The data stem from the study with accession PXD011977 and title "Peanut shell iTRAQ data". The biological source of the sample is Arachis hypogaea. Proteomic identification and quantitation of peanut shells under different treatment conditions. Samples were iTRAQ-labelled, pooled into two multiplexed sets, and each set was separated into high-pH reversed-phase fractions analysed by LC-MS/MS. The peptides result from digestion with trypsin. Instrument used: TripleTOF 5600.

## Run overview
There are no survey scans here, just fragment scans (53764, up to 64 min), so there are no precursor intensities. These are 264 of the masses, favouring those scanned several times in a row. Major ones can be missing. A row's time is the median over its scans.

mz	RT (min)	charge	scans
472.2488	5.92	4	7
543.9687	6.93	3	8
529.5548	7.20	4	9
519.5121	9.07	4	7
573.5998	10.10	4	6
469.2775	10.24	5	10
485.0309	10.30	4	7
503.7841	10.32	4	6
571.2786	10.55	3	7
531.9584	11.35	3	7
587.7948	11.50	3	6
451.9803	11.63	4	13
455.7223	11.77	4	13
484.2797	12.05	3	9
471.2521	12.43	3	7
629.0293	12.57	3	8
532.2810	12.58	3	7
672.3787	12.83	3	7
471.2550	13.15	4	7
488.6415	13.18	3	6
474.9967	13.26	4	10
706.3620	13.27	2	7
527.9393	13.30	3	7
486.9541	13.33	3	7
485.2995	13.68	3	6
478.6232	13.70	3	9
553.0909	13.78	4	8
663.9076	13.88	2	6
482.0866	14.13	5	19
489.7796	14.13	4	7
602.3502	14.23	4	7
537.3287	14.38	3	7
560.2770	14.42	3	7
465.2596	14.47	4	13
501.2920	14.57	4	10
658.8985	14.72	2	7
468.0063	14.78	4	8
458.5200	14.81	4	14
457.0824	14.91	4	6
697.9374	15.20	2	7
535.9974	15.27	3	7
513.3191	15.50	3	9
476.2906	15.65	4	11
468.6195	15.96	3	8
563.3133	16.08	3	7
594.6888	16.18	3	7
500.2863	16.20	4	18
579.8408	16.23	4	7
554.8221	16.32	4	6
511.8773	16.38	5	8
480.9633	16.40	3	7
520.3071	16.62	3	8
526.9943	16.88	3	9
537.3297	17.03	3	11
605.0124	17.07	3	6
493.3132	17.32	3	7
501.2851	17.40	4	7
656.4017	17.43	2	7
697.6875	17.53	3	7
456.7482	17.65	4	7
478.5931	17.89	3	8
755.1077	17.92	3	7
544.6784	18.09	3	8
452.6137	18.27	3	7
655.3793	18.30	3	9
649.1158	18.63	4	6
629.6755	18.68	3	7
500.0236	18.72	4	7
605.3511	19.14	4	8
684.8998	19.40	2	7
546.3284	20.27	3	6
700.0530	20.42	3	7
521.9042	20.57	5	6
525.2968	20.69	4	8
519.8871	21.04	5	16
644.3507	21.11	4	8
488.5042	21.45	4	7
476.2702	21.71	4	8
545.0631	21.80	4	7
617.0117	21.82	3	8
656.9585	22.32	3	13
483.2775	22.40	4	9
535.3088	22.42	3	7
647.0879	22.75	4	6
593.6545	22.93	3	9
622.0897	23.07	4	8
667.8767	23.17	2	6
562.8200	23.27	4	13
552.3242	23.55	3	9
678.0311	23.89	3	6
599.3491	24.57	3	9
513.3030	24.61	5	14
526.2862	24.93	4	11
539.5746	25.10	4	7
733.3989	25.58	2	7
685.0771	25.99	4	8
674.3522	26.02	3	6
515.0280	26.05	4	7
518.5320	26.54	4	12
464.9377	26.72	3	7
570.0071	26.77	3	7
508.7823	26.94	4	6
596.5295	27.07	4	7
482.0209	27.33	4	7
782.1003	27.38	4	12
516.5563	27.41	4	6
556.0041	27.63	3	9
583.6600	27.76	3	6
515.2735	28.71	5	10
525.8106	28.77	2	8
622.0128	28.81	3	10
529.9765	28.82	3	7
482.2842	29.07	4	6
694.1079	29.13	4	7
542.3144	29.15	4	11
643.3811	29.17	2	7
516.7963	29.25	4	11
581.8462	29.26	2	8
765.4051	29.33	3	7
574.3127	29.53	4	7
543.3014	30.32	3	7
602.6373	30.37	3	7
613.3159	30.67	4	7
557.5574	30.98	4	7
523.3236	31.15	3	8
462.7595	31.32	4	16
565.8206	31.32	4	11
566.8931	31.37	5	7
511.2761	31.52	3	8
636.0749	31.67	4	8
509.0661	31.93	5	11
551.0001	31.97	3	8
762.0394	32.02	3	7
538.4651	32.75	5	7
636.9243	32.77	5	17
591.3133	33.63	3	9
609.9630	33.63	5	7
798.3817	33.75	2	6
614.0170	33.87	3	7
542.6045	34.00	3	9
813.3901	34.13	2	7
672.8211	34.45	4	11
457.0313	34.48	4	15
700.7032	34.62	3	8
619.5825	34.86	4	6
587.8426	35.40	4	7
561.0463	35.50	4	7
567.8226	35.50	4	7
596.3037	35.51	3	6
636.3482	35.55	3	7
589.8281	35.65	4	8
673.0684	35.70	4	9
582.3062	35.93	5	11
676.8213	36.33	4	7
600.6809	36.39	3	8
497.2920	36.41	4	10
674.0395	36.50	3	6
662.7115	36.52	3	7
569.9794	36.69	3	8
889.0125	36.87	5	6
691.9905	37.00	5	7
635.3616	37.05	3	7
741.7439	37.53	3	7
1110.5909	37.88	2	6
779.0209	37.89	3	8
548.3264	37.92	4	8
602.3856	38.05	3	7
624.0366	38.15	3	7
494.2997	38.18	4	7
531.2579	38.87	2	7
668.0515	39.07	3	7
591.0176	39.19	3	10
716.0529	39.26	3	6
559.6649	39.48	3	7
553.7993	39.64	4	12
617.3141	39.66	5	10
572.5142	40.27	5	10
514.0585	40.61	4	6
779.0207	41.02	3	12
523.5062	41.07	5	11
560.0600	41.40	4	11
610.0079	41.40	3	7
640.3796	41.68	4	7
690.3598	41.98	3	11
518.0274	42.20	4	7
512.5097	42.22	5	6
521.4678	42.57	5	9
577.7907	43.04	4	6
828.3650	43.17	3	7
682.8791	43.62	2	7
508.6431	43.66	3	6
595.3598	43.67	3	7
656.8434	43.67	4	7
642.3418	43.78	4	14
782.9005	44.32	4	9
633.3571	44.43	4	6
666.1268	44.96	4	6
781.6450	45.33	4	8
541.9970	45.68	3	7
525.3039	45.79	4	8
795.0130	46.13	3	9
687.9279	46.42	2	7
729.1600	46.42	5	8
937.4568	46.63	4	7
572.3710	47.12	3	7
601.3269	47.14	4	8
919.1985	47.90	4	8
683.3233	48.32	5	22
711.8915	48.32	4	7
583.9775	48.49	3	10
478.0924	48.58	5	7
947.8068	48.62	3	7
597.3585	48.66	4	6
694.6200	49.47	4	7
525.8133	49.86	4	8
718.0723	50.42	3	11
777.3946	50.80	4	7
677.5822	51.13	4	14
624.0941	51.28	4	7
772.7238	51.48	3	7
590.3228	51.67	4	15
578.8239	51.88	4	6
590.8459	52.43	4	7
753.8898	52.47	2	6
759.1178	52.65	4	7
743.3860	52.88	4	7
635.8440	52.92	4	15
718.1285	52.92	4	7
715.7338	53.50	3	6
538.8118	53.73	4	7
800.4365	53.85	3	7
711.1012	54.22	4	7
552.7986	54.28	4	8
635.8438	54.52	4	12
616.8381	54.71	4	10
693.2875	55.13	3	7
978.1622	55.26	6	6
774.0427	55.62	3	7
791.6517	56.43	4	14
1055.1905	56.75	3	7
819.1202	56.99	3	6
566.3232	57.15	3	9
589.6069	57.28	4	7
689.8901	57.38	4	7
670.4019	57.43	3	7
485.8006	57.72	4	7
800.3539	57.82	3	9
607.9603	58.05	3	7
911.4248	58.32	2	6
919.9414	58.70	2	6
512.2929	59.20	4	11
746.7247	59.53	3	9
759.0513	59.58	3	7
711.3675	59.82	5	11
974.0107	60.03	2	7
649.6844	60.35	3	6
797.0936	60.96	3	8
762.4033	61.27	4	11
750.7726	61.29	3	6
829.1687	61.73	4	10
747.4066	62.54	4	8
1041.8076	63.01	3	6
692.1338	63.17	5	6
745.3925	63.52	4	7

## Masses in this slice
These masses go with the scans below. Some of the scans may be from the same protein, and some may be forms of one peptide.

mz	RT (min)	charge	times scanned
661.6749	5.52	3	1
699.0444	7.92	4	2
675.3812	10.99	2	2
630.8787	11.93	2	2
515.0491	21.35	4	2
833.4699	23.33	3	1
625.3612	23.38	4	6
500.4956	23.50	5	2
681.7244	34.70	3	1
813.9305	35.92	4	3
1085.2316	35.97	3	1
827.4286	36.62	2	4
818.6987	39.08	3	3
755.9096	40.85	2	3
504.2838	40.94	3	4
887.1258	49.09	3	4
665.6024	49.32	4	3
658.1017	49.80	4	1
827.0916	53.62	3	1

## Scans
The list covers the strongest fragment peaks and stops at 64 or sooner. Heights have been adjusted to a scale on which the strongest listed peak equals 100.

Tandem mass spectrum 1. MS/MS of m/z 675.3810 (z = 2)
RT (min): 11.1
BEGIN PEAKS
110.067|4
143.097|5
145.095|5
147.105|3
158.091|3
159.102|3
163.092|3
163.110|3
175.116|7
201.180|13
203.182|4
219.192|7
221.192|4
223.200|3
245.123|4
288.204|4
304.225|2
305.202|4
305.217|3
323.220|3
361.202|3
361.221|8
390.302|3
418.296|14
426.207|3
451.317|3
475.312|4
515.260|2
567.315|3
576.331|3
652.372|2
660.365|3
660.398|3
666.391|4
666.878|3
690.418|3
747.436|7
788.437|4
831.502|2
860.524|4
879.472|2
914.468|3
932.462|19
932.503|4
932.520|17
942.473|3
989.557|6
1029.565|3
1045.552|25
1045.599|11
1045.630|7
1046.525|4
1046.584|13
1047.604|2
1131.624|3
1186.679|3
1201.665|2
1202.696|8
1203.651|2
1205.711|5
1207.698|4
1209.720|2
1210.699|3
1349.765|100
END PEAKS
Plausible peptides:
  (+304.21)-LGSQGLEVSR, very high, 99%
Fragment annotation: 158.091: y1-NH3, 175.116: y1, 245.123: y2-NH3, 361.221: y3, 390.302: a1, 418.296: b1, 475.312: b2, 660.365: y6, 666.391: p-H2O^2, 666.878: p-NH3^2, 690.418: b4, 747.436: b5, 788.437: y7, 860.524: b6, 914.468: y9-H2O, 932.462: y9, 989.557: b7, 1349.765: p

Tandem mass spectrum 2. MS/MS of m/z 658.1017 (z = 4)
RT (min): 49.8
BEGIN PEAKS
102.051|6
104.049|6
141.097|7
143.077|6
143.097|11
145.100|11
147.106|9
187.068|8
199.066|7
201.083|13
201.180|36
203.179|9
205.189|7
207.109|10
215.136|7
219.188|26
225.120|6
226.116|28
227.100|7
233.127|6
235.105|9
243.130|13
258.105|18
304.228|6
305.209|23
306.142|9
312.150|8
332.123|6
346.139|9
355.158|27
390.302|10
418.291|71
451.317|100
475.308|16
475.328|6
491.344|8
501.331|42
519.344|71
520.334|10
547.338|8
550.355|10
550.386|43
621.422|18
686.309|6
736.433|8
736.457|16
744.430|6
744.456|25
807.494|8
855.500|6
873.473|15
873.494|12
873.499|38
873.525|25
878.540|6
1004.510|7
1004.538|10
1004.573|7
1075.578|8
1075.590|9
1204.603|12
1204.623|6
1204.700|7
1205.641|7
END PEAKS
Plausible peptides:
  (+304.21)-LTPQEMAELESFAAADAVK(+304.21), very high, 99%
Fragment annotation: 390.302: a1, 418.291: b1, 451.317: y1, 491.344: a2, 501.331: b2-H2O, 519.344: b2, 550.386: y2, 621.422: y3, 736.457: y4, 744.456: b4, 807.494: y5, 855.500: b5-H2O, 873.499: b5, 1004.538: b6, 1075.578: b7, 1204.623: b8

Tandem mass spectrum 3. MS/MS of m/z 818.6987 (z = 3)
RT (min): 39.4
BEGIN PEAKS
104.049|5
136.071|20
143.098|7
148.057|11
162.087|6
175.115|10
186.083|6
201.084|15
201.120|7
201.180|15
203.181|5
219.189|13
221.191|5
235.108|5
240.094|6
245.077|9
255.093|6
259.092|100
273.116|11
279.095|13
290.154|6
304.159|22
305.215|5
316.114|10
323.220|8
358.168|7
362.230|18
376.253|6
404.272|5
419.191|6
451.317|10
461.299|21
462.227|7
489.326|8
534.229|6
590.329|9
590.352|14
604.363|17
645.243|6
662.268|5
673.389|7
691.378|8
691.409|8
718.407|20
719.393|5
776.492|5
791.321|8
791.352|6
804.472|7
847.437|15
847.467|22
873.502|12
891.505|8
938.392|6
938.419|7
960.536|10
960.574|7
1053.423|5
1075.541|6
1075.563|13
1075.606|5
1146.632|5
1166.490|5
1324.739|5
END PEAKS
Plausible peptides:
  (+304.21)-GVEQELDAEDEAEALSGQME, high, 90%
Fragment annotation: 305.215: whole tag, 362.230: b1, 461.299: b2, 590.352: b3, 718.407: b4, 847.437: b5, 960.536: b6, 1075.563: b7

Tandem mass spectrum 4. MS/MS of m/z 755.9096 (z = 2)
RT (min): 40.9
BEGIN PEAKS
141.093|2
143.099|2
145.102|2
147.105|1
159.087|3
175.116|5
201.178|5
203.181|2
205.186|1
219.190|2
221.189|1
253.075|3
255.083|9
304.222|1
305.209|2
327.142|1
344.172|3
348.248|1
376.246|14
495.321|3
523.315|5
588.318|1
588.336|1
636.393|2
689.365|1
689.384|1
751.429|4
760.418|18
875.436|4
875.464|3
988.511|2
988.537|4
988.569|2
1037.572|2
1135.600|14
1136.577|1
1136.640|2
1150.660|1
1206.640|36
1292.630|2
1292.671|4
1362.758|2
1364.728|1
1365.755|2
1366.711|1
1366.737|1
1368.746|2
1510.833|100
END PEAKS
Plausible peptides:
  (+304.21)-AFLDATGGLWR, very high, 99%
Fragment annotation: 175.116: y1, 305.209: whole tag, 344.172: y2-NH3, 348.248: a1, 376.246: b1, 495.321: a2, 523.315: b2, 588.318: y5, 636.393: b3, 689.365: y6, 751.429: b4, 760.418: y7, 875.436: y8, 988.511: y9, 1037.572: b8, 1135.600: y10, 1150.660: b9, 1510.833: p

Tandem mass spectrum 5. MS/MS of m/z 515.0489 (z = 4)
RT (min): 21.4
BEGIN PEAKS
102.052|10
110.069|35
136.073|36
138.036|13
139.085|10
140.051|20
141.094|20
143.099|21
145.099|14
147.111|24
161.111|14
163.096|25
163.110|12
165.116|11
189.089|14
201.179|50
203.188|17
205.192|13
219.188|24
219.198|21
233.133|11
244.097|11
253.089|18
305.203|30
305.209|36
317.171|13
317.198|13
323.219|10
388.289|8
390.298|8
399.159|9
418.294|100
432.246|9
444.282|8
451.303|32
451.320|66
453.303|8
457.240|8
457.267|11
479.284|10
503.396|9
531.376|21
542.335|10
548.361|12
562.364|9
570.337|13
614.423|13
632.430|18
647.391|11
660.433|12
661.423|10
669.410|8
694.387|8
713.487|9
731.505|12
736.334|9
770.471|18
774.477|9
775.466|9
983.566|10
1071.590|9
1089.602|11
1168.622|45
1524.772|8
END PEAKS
Plausible peptides:
  (+304.21)-LIENLPEGDYRK(+304.21) selected as M+2, very high, 99%
Fragment annotation: 136.073: immonium Y, 305.209: whole tag, 390.298: a1, 418.294: b1, 451.320: y1, 531.376: b2, 632.430: a3, 660.433: b3, 770.471: y3, 774.477: b4, 1071.590: y6, 1168.622: y7, 1524.772: y10

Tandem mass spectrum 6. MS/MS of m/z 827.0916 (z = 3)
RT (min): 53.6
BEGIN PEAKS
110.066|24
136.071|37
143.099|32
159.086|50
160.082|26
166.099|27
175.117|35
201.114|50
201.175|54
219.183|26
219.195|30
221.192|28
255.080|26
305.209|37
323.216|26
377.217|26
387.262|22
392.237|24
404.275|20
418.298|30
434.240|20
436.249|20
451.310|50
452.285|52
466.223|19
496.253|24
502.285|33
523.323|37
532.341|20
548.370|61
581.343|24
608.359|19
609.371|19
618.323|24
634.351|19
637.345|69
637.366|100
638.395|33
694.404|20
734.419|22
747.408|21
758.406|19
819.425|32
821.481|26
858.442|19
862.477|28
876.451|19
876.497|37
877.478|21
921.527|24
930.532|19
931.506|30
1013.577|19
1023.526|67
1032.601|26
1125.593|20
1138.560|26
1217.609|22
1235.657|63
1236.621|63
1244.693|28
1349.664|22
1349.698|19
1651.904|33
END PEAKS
Plausible peptides:
  (+304.21)-FANPPVTVNPDFGSVMDVLR, very high, 99%
Fragment annotation: 175.117: y1, 452.285: b1, 523.323: b2, 609.371: a3, 637.366: b3, 734.419: b4, 819.425: y7, 858.442: y8-H2O, 876.451: y8, 930.532: b6, 1013.577: b7-H2O, 1023.526: y9, 1138.560: y10, 1217.609: y11-H2O, 1244.693: b9, 1349.664: y12

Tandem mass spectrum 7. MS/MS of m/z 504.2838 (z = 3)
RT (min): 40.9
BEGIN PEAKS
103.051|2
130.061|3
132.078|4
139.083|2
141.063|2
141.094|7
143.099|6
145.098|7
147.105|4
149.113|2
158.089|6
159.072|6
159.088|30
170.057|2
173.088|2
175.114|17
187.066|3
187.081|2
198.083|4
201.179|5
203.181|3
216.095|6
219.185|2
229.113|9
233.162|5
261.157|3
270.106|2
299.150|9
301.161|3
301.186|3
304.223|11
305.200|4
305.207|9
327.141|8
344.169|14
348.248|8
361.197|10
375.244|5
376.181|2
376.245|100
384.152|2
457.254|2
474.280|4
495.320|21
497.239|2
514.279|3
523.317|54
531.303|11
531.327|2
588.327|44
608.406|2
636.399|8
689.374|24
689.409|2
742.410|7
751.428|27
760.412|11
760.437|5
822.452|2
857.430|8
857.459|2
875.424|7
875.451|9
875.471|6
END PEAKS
The same neutral mass as scan 4, in a different charge state and at about the same time. Recurring here: that scan's b1, b2, b3, b4, y5, y6, y7 and y8.
Plausible peptides:
  (+304.21)-AFLDATGGLWR, very high, 99%
Fragment annotation: 216.095: internal TGG, 261.157: internal FL, 344.169: y2-NH3, 348.248: a1, 361.197: y2, 376.245: b1, 457.254: y3-NH3, 474.280: y3, 495.320: a2, 514.279: y4-NH3, 523.317: b2, 531.303: y4, 588.327: y5, 608.406: a3, 636.399: b3, 689.374: y6, 742.410: y7-H2O, 751.428: b4, 760.412: y7, 822.452: b5, 857.430: y8-H2O, 875.424: y8

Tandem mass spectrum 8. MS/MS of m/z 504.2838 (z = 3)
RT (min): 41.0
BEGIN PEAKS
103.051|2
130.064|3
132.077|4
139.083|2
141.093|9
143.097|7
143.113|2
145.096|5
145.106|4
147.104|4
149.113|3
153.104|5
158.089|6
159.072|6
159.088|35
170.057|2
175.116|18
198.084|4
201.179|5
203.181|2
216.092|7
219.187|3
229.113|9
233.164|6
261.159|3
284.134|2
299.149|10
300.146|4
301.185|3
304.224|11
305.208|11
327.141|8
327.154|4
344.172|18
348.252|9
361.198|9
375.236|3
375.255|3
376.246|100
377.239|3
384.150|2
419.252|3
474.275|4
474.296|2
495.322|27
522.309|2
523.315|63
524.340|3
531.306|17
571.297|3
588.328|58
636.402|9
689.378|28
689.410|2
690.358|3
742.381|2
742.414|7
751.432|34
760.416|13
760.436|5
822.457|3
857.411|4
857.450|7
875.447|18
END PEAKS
Same precursor as scan 7 and at about the same time. Recurring here: scan 7's b4, b5, y2, y3, y4, y5, y6 and y7.
Plausible peptides:
  (+304.21)-AFLDATGGLWR, very high, 99%
Fragment annotation: 175.116: y1, 233.164: internal FL-CO, 261.159: internal FL, 344.172: y2-NH3, 348.252: a1, 361.198: y2, 376.246: b1, 474.275: y3, 495.322: a2, 523.315: b2, 531.306: y4, 571.297: y5-NH3, 588.328: y5, 636.402: b3, 689.378: y6, 742.414: y7-H2O, 751.432: b4, 760.416: y7, 822.457: b5, 857.411: y8-H2O, 875.447: y8

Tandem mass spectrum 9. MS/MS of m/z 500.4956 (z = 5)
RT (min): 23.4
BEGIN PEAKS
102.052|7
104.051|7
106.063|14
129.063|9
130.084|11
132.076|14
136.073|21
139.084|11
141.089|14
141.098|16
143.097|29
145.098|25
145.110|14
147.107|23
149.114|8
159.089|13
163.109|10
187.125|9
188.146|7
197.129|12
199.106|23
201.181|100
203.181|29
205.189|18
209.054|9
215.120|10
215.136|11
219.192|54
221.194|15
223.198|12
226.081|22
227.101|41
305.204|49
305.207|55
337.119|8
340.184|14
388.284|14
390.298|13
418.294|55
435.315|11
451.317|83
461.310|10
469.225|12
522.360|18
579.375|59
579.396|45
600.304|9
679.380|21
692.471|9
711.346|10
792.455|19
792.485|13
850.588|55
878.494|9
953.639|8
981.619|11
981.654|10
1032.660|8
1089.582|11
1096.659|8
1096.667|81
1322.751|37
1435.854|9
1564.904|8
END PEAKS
Plausible peptides:
  (+304.21)-LK(+304.21)MDPELENQIGAK(+304.21), very high, 99%
Fragment annotation: 104.051: immonium M, 390.298: a1, 418.294: b1, 451.317: y1, 522.360: y2, 579.375: y3, 679.380: internal K(+304.21)MD, 692.471: y4, 850.588: b2, 953.639: a3, 981.654: b3, 1096.667: b4, 1322.751: b6, 1435.854: b7, 1564.904: b8

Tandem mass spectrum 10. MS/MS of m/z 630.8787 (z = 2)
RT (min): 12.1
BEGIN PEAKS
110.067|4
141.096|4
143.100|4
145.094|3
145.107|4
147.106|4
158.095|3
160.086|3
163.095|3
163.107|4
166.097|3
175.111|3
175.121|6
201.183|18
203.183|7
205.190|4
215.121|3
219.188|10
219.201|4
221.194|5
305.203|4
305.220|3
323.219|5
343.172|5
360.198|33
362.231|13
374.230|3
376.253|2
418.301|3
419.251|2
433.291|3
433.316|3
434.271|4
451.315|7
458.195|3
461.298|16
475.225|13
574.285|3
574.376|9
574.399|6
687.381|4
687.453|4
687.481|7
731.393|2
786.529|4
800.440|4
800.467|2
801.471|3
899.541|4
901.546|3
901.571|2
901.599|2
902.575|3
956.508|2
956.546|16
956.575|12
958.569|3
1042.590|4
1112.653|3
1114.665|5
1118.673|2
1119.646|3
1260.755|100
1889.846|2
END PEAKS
Plausible peptides:
  (+304.21)-GVLIVN(+0.98)NAR, very high, 99%
Fragment annotation: 158.095: y1-NH3, 175.121: y1, 343.172: y3-NH3, 360.198: y3, 362.231: b1, 433.316: a2, 458.195: y4-NH3, 461.298: b2, 475.225: y4, 574.285: y5, 574.376: b3, 687.381: y6, 687.481: b4, 786.529: b5, 800.467: y7, 899.541: y8, 901.571: b6, 1260.755: p

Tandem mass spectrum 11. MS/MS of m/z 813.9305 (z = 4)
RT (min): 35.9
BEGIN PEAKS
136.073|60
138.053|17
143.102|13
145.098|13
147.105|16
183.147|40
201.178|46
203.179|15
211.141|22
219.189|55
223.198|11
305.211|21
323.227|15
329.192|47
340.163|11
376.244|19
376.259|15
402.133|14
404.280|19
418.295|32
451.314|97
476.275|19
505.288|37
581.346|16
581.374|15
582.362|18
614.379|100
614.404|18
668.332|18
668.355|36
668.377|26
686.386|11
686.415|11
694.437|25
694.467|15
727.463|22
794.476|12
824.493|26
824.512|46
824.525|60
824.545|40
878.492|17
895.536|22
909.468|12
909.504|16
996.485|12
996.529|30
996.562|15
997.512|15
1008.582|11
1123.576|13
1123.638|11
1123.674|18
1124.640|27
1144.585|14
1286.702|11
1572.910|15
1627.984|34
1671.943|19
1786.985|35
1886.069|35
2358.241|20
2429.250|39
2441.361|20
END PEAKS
Plausible peptides:
  (+304.21)-AEYPIFDK(+304.21)VDVN(+0.98)GNDAAPLYK(+304.21), low, 60%
  (+304.21)-AEYPIFDK(+304.21)VDVNGN(+0.98)DAAPLYK(+304.21), very low, 15%
  (+304.21)-AEYPIFDK(+304.21)VDVNGNDAAPLYK(+304.21) selected as M+1, very low, 15%
Fragment annotation under the best match: 136.073: immonium Y, 305.211: whole tag, 376.244: b1, 451.314: y1, 505.288: b2, 614.379: y2, 668.355: b3, 727.463: y3, 824.512: y4, 878.492: b5, 1572.910: b8, 1671.943: b9, 1786.985: b10, 1886.069: b11, 2358.241: b16, 2429.250: b17

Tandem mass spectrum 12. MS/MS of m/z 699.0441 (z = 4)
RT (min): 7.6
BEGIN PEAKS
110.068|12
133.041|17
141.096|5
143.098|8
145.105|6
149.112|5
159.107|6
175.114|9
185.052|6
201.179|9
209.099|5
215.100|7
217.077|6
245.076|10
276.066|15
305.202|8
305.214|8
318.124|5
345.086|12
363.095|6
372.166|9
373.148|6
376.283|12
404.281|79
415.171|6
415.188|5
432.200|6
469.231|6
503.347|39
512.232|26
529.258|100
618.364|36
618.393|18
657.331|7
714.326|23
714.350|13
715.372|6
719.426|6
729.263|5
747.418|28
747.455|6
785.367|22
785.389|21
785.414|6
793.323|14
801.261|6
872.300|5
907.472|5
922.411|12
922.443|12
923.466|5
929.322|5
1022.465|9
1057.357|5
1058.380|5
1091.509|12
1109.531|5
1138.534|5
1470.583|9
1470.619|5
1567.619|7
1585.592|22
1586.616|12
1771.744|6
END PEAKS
Plausible peptides:
  (+304.21)-VVDEC(+57.02)DSVN(+0.98)GC(+57.02)DSEHAGQPPC(+57.02)R, high, 95%
Fragment annotation: 110.068: immonium H, 215.100: internal VD, 245.076: internal DE, 276.066: internal C(+57.02)D, 305.214: whole tag, 318.124: y2-NH3, 345.086: internal C(+57.02)DS-H2O, 363.095: internal C(+57.02)DS, 376.283: a1, 404.281: b1, 415.171: y3-NH3, 432.200: y3, 503.347: b2, 512.232: y4-NH3, 529.258: y4, 714.326: y6, 719.426: a4, 747.418: b4, 785.367: y7, 793.323: y14^2, 922.443: y8, 1022.465: b6, 1091.509: b7-H2O, 1109.531: b7, 1470.583: y13, 1567.619: y14-H2O, 1585.592: y14, 1771.744: y16

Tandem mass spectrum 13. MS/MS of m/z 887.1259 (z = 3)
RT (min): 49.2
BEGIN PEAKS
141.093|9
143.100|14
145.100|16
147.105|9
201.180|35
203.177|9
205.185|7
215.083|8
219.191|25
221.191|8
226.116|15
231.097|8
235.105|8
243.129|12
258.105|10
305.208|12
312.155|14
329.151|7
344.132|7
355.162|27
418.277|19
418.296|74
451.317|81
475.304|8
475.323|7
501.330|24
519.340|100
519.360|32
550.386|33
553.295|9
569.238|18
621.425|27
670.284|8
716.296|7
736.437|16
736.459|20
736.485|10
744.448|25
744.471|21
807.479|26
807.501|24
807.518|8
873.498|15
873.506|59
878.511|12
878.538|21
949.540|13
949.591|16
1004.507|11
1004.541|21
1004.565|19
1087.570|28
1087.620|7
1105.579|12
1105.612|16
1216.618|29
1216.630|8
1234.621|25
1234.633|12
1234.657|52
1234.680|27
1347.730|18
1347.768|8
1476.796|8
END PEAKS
Plausible peptides:
  (+304.21)-LTPQEMTELESFAAADAVK(+304.21), very high, 99%
Fragment annotation: 226.116: internal PQ, 231.097: internal TE, 355.162: internal PQE, 418.296: b1, 451.317: y1, 501.330: b2-H2O, 519.340: b2, 550.386: y2, 621.425: y3, 716.296: internal PQEMTE, 736.459: y4, 744.448: b4, 807.479: y5, 873.498: b5, 878.538: y6, 1004.541: b6, 1087.570: b7-H2O, 1105.579: b7, 1216.618: b8-H2O, 1234.633: b8, 1347.730: b9

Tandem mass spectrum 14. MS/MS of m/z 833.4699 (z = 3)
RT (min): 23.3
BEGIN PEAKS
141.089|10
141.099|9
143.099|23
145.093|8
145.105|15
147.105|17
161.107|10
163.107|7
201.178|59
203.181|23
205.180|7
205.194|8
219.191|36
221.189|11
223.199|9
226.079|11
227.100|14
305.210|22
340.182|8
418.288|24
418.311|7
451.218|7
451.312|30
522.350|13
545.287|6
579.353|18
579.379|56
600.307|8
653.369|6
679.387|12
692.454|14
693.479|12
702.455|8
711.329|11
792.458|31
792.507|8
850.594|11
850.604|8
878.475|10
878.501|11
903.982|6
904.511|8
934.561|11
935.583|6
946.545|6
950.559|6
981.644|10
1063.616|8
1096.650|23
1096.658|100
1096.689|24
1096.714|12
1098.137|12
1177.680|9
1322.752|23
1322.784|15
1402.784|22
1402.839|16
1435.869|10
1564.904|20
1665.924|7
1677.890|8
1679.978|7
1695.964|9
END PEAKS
Same neutral mass as scan 9, in a different charge state and at about the same time. The peaks in common include scan 9's b4, b6, b7, b8, y1, y2, y3 and y4.
Plausible peptides:
  (+304.21)-LK(+304.21)MDPELENQIGAK(+304.21), very high, 99%
Fragment annotation: 305.210: whole tag, 451.312: y1, 522.350: y2, 579.379: y3, 653.369: y9^2, 692.454: y4, 711.329: internal PELENQ, 850.594: b2, 903.982: b10^2, 934.561: y6, 981.644: b3, 1063.616: y7, 1096.658: b4, 1322.752: b6, 1402.784: y10, 1435.869: b7, 1564.904: b8

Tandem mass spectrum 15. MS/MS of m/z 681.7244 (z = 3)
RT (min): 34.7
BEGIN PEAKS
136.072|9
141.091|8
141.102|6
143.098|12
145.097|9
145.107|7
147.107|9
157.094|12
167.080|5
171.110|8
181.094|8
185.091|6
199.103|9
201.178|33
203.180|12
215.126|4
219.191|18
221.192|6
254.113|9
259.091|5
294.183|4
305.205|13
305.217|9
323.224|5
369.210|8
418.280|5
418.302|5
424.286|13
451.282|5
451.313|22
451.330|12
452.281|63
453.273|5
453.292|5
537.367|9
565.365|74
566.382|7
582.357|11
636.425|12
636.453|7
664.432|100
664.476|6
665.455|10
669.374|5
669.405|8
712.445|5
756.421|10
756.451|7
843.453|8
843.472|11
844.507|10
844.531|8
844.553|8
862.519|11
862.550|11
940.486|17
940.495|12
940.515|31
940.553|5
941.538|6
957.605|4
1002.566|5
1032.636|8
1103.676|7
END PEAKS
Plausible peptides:
  (+304.21)-FIVPTLGAPSSSMK(+304.21), very high, 99%
Fragment annotation: 167.080: internal PS-H2O, 185.091: internal PS, 369.210: internal PTLG, 424.286: a1, 451.313: y1, 452.281: b1, 537.367: a2, 565.365: b2, 582.357: y2, 664.432: b3, 756.421: y4, 843.453: y5, 957.605: b6-H2O, 1032.636: b7, 1103.676: b8

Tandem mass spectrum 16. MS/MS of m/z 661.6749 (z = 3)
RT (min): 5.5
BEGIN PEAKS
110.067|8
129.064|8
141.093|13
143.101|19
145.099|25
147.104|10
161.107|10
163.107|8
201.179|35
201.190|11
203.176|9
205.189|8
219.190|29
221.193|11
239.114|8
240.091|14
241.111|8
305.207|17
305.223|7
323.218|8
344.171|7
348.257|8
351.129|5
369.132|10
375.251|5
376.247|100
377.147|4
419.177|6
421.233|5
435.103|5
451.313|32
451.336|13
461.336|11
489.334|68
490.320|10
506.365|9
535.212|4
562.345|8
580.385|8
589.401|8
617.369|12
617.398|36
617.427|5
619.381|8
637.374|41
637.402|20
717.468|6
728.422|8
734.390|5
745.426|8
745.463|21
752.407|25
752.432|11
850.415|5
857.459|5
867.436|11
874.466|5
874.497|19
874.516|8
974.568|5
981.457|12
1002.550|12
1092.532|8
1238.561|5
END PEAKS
Plausible peptides:
  (+304.21)-ALQQEQNN(+0.98)N(+0.98)GEK(+304.21), high, 85%
  (+304.21)-ALQQEQNNN(+0.98)GEK(+304.21) selected as M+1, very low, 10%
Fragment annotation under the best match: 348.257: a1, 376.247: b1, 451.313: y1, 461.336: a2, 489.334: b2, 562.345: y2-H2O, 589.401: a3, 617.398: b3, 619.381: y3-H2O, 637.374: y3, 728.422: b4-NH3, 734.390: y4-H2O, 745.463: b4, 752.407: y4, 850.415: y5-NH3, 857.459: b5-NH3, 867.436: y5, 874.497: b5, 1002.550: b6, 1092.532: y7-NH3, 1238.561: y8

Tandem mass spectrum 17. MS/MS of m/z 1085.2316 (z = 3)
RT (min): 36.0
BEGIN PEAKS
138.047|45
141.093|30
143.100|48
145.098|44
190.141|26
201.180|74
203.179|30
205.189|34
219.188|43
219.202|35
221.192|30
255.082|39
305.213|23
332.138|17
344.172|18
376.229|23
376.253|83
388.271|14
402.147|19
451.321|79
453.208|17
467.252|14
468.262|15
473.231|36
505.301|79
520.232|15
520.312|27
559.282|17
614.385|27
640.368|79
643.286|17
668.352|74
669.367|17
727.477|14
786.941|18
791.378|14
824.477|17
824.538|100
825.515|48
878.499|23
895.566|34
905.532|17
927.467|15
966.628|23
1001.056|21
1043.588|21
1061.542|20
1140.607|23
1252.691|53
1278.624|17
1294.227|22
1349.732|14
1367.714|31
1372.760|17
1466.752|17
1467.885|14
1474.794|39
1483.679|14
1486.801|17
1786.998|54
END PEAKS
Plausible peptides:
  (+304.21)-AEYPIFDK(+304.21)VDVN(+0.98)GNDAAPLYK(+304.21) selected as M+1, high, 90%
Fragment annotation: 305.213: whole tag, 376.253: b1, 451.321: y1, 505.301: b2, 614.385: y2, 640.368: a3, 668.352: b3, 727.477: y3, 786.941: b8^2, 824.538: y4, 878.499: b5, 895.566: y5, 1001.056: b12^2, 1140.607: b7, 1252.691: y9, 1349.732: y10-H2O, 1367.714: y10, 1466.752: y11, 1786.998: b10

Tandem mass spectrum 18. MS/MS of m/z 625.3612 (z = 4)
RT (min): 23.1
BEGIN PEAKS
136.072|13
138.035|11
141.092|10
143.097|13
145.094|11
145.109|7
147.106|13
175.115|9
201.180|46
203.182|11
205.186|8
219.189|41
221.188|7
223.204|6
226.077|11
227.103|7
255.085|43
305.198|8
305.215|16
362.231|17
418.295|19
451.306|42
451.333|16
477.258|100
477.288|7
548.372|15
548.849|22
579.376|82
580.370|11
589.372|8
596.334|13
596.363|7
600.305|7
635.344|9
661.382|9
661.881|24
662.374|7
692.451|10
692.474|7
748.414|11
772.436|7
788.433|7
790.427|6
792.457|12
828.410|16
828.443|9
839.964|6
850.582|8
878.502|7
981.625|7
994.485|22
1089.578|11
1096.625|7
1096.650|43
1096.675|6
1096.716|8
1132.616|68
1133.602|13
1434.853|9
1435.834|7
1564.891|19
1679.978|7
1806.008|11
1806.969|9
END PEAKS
Same neutral mass as scan 9, in a different charge state and at about the same time. The peaks in common include that scan's b1, b2, b4, b7, b8 and y3.
Plausible peptides:
  (+304.21)-LK(+304.21)MDPELENQIGAK(+304.21), very high, 99%
Fragment annotation: 418.295: b1, 579.376: y3, 661.881: b6^2, 692.451: y4, 839.964: b9^2, 850.582: b2, 981.625: b3, 1096.675: b4, 1435.834: b7, 1564.891: b8, 1806.969: b10

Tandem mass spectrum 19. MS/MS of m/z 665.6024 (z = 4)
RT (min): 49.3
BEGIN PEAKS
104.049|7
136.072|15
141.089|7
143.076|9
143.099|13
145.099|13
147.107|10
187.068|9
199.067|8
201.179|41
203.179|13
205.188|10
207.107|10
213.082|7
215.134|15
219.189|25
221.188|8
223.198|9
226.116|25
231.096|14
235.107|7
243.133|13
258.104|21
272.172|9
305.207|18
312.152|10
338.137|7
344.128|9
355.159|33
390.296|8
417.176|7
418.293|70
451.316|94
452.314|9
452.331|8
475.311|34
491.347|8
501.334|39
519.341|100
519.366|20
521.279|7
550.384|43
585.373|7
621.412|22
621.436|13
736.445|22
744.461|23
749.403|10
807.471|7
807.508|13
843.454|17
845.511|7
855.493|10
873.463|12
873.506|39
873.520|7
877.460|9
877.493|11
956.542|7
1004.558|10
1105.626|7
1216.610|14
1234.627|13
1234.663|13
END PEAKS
The same neutral mass as scan 13, at another charge and at about the same time. The peaks in common include that scan's b4, b5, b6, b8, y1, y2, y3 and y4.
Plausible peptides:
  (+304.21)-LTPQEMTELESFAAADAVK(+304.21), very high, 99%
Fragment annotation: 226.116: internal PQ, 231.096: internal TE, 235.107: internal SF, 243.133: internal EL, 355.159: internal PQE, 390.296: a1, 418.293: b1, 451.316: y1, 491.347: a2, 501.334: b2-H2O, 519.341: b2, 550.384: y2, 621.412: y3, 736.445: y4, 744.461: b4, 855.493: b5-H2O, 873.506: b5, 1004.558: b6, 1216.610: b8-H2O, 1234.627: b8

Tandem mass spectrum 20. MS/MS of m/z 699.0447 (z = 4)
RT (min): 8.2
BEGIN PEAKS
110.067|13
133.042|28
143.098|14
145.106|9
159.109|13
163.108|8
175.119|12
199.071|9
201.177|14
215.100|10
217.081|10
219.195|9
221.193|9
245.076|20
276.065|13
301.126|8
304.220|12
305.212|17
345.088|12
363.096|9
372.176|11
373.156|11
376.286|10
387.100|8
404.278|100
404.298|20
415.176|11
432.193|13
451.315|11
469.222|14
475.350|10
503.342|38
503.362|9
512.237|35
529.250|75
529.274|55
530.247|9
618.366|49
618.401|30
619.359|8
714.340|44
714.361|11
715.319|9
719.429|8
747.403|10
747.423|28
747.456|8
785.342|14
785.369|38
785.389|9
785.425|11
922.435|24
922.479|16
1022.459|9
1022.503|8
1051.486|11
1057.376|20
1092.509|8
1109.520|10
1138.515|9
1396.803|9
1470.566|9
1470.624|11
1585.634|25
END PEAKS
The same precursor as scan 12. Shared peaks include that scan's b4, b6, b7, y4, y6, y7, y8 and y13.
Plausible peptides:
  (+304.21)-VVDEC(+57.02)DSVN(+0.98)GC(+57.02)DSEHAGQPPC(+57.02)R, moderate, 80%
  (+304.21)-VVDEC(+57.02)DSVNGC(+57.02)DSEHAGQPPC(+57.02)R selected as M+1, very low, 15%
A deamidated peptide is hard to tell from a heavier isotope of the unmodified one.
Fragment annotation under the best match: 133.042: immonium C(cam), 175.119: y1, 199.071: internal SE-H2O, 217.081: internal SE, 245.076: internal DE, 276.065: internal C(+57.02)D, 305.212: whole tag, 345.088: internal C(+57.02)DS-H2O, 363.096: internal C(+57.02)DS, 376.286: a1, 404.278: b1, 415.176: y3-NH3, 475.350: a2, 503.342: b2, 512.237: y4-NH3, 529.250: y4, 618.366: b3, 714.340: y6, 747.423: b4, 785.369: y7, 922.435: y8, 1022.459: b6, 1051.486: y9, 1109.520: b7, 1138.515: y10, 1470.566: y13, 1585.634: y14

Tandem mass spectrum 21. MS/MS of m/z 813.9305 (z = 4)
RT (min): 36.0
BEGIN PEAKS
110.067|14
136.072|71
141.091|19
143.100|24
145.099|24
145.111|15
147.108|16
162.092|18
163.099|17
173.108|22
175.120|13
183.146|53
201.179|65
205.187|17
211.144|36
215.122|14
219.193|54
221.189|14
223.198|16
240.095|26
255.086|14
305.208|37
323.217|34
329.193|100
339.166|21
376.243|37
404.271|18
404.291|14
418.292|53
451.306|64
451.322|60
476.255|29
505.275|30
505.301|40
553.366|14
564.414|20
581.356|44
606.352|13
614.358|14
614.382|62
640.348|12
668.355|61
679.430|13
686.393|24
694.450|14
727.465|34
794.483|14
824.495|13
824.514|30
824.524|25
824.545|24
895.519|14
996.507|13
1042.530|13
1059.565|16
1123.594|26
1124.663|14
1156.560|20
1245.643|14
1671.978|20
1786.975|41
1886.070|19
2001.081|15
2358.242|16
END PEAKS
Plausible peptides:
  (+304.21)-AEYPIFDK(+304.21)VDVN(+0.98)GNDAAPLYK(+304.21), moderate, 65%
  (+304.21)-AEYPIFDK(+304.21)VDVNGN(+0.98)DAAPLYK(+304.21), very low, 10%
  (+304.21)-AEYPIFDK(+304.21)VDVNGNDAAPLYK(+304.21) selected as M+1, very low, 10%
Fragment annotation under the best match: 376.243: b1, 451.322: y1, 505.301: b2, 614.382: y2, 668.355: b3, 727.465: y3, 824.514: y4, 1671.978: b9, 1786.975: b10, 1886.070: b11, 2001.081: b12, 2358.242: b16

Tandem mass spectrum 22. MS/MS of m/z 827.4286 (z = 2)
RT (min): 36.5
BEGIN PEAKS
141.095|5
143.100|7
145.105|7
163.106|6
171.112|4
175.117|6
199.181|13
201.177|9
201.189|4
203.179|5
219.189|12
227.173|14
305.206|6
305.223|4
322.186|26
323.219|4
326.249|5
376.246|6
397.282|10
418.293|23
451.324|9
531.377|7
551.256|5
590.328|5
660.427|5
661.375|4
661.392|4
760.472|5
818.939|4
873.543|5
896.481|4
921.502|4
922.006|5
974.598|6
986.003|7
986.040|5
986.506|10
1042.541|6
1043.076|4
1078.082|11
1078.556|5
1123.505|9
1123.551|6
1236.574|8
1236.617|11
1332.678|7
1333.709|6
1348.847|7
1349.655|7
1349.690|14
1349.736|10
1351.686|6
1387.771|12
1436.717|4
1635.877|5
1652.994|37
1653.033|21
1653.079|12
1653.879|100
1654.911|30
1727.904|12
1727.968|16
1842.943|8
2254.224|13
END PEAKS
Plausible peptides:
  (+304.21)-LIENLSENDFR, very high, 99%
Fragment annotation: 175.117: y1, 322.186: y2, 418.293: b1, 531.377: b2, 551.256: y4, 660.427: b3, 818.939: p-NH3^2, 974.598: b6, 1123.505: y9, 1236.574: y10, 1332.678: b9

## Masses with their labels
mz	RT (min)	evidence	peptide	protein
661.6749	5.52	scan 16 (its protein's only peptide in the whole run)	(+304.21)-ALQQEQNN(+0.98)N(+0.98)GEK(+304.21) (modification uncertain)	Glycosyltransferase (A0A445ADB1) (rests on one peptide)
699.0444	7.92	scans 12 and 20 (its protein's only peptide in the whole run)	(+304.21)-VVDEC(+57.02)DSVN(+0.98)GC(+57.02)DSEHAGQPPC(+57.02)R	Kiwellin (A0A445BW84) (rests on one peptide)
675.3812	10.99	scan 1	(+304.21)-LGSQGLEVSR	a variant or close relative of SWIM-type domain-containing protein (A0A445DAI2)
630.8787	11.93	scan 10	(+304.21)-GVLIVN(+0.98)NAR	Formate dehydrogenase, mitochondrial (A0A444Z225)
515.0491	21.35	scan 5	(+304.21)-LIENLPEGDYRK(+304.21) selected as M+2	SWIM-type domain-containing protein (A0A445DAI2)
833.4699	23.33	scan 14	(+304.21)-LK(+304.21)MDPELENQIGAK(+304.21)	Formate dehydrogenase, mitochondrial (A0A444Z225)
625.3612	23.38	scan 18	(+304.21)-LK(+304.21)MDPELENQIGAK(+304.21)	Formate dehydrogenase, mitochondrial (A0A444Z225)
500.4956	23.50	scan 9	(+304.21)-LK(+304.21)MDPELENQIGAK(+304.21)	Formate dehydrogenase, mitochondrial (A0A444Z225)
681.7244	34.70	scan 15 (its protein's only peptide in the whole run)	(+304.21)-FIVPTLGAPSSSMK(+304.21)	Glycosyltransferase (A0A445ADB1) (rests on one peptide)
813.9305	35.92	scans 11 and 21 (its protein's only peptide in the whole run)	(+304.21)-AEYPIFDK(+304.21)VDVN(+0.98)GNDAAPLYK(+304.21) (modification uncertain)	Glutathione peroxidase (A0A444ZYV6) (rests on one peptide)
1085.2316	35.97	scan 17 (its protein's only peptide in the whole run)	(+304.21)-AEYPIFDK(+304.21)VDVN(+0.98)GNDAAPLYK(+304.21) selected as M+1	Glutathione peroxidase (A0A444ZYV6) (rests on one peptide)
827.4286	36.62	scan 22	(+304.21)-LIENLSENDFR	SWIM-type domain-containing protein (A0A445DAI2)
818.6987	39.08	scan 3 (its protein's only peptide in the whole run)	(+304.21)-GVEQELDAEDEAEALSGQME	NifU-like protein 4 (A0A444XU50) (rests on one peptide)
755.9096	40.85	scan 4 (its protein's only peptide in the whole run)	(+304.21)-AFLDATGGLWR	NAD(P)H dehydrogenase (quinone) (A0A445DRP4) (rests on one peptide)
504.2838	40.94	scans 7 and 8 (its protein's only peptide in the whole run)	(+304.21)-AFLDATGGLWR	NAD(P)H dehydrogenase (quinone) (A0A445DRP4) (rests on one peptide)
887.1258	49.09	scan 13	(+304.21)-LTPQEMTELESFAAADAVK(+304.21)	SWIM-type domain-containing protein (A0A445DAI2)
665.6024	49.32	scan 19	(+304.21)-LTPQEMTELESFAAADAVK(+304.21)	SWIM-type domain-containing protein (A0A445DAI2)
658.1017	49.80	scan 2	(+304.21)-LTPQEMAELESFAAADAVK(+304.21)	SWIM-type domain-containing protein (A0A445DAI2)
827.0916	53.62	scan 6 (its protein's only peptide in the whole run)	(+304.21)-FANPPVTVNPDFGSVMDVLR	threonine synthase (A0A444WMV1) (rests on one peptide)

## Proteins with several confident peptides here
- Scans 1, 2, 5, 13, 19 and 22: 5 peptides of SWIM-type domain-containing protein (Ahy_A04g017250, A0A445DAI2) or of its close relatives.
- Scans 9, 10, 14 and 18: 2 peptides of Formate dehydrogenase, mitochondrial (Ahy_A05g022553, A0A444Z225). These scans cover residues 228-241 and 281-289 of its 383 residues.
- Scans 15 and 16: 2 peptides of Glycosyltransferase (Ahy_B02g057912, A0A445ADB1). These scans cover residues 41-54 and 232-243 of its 465 residues.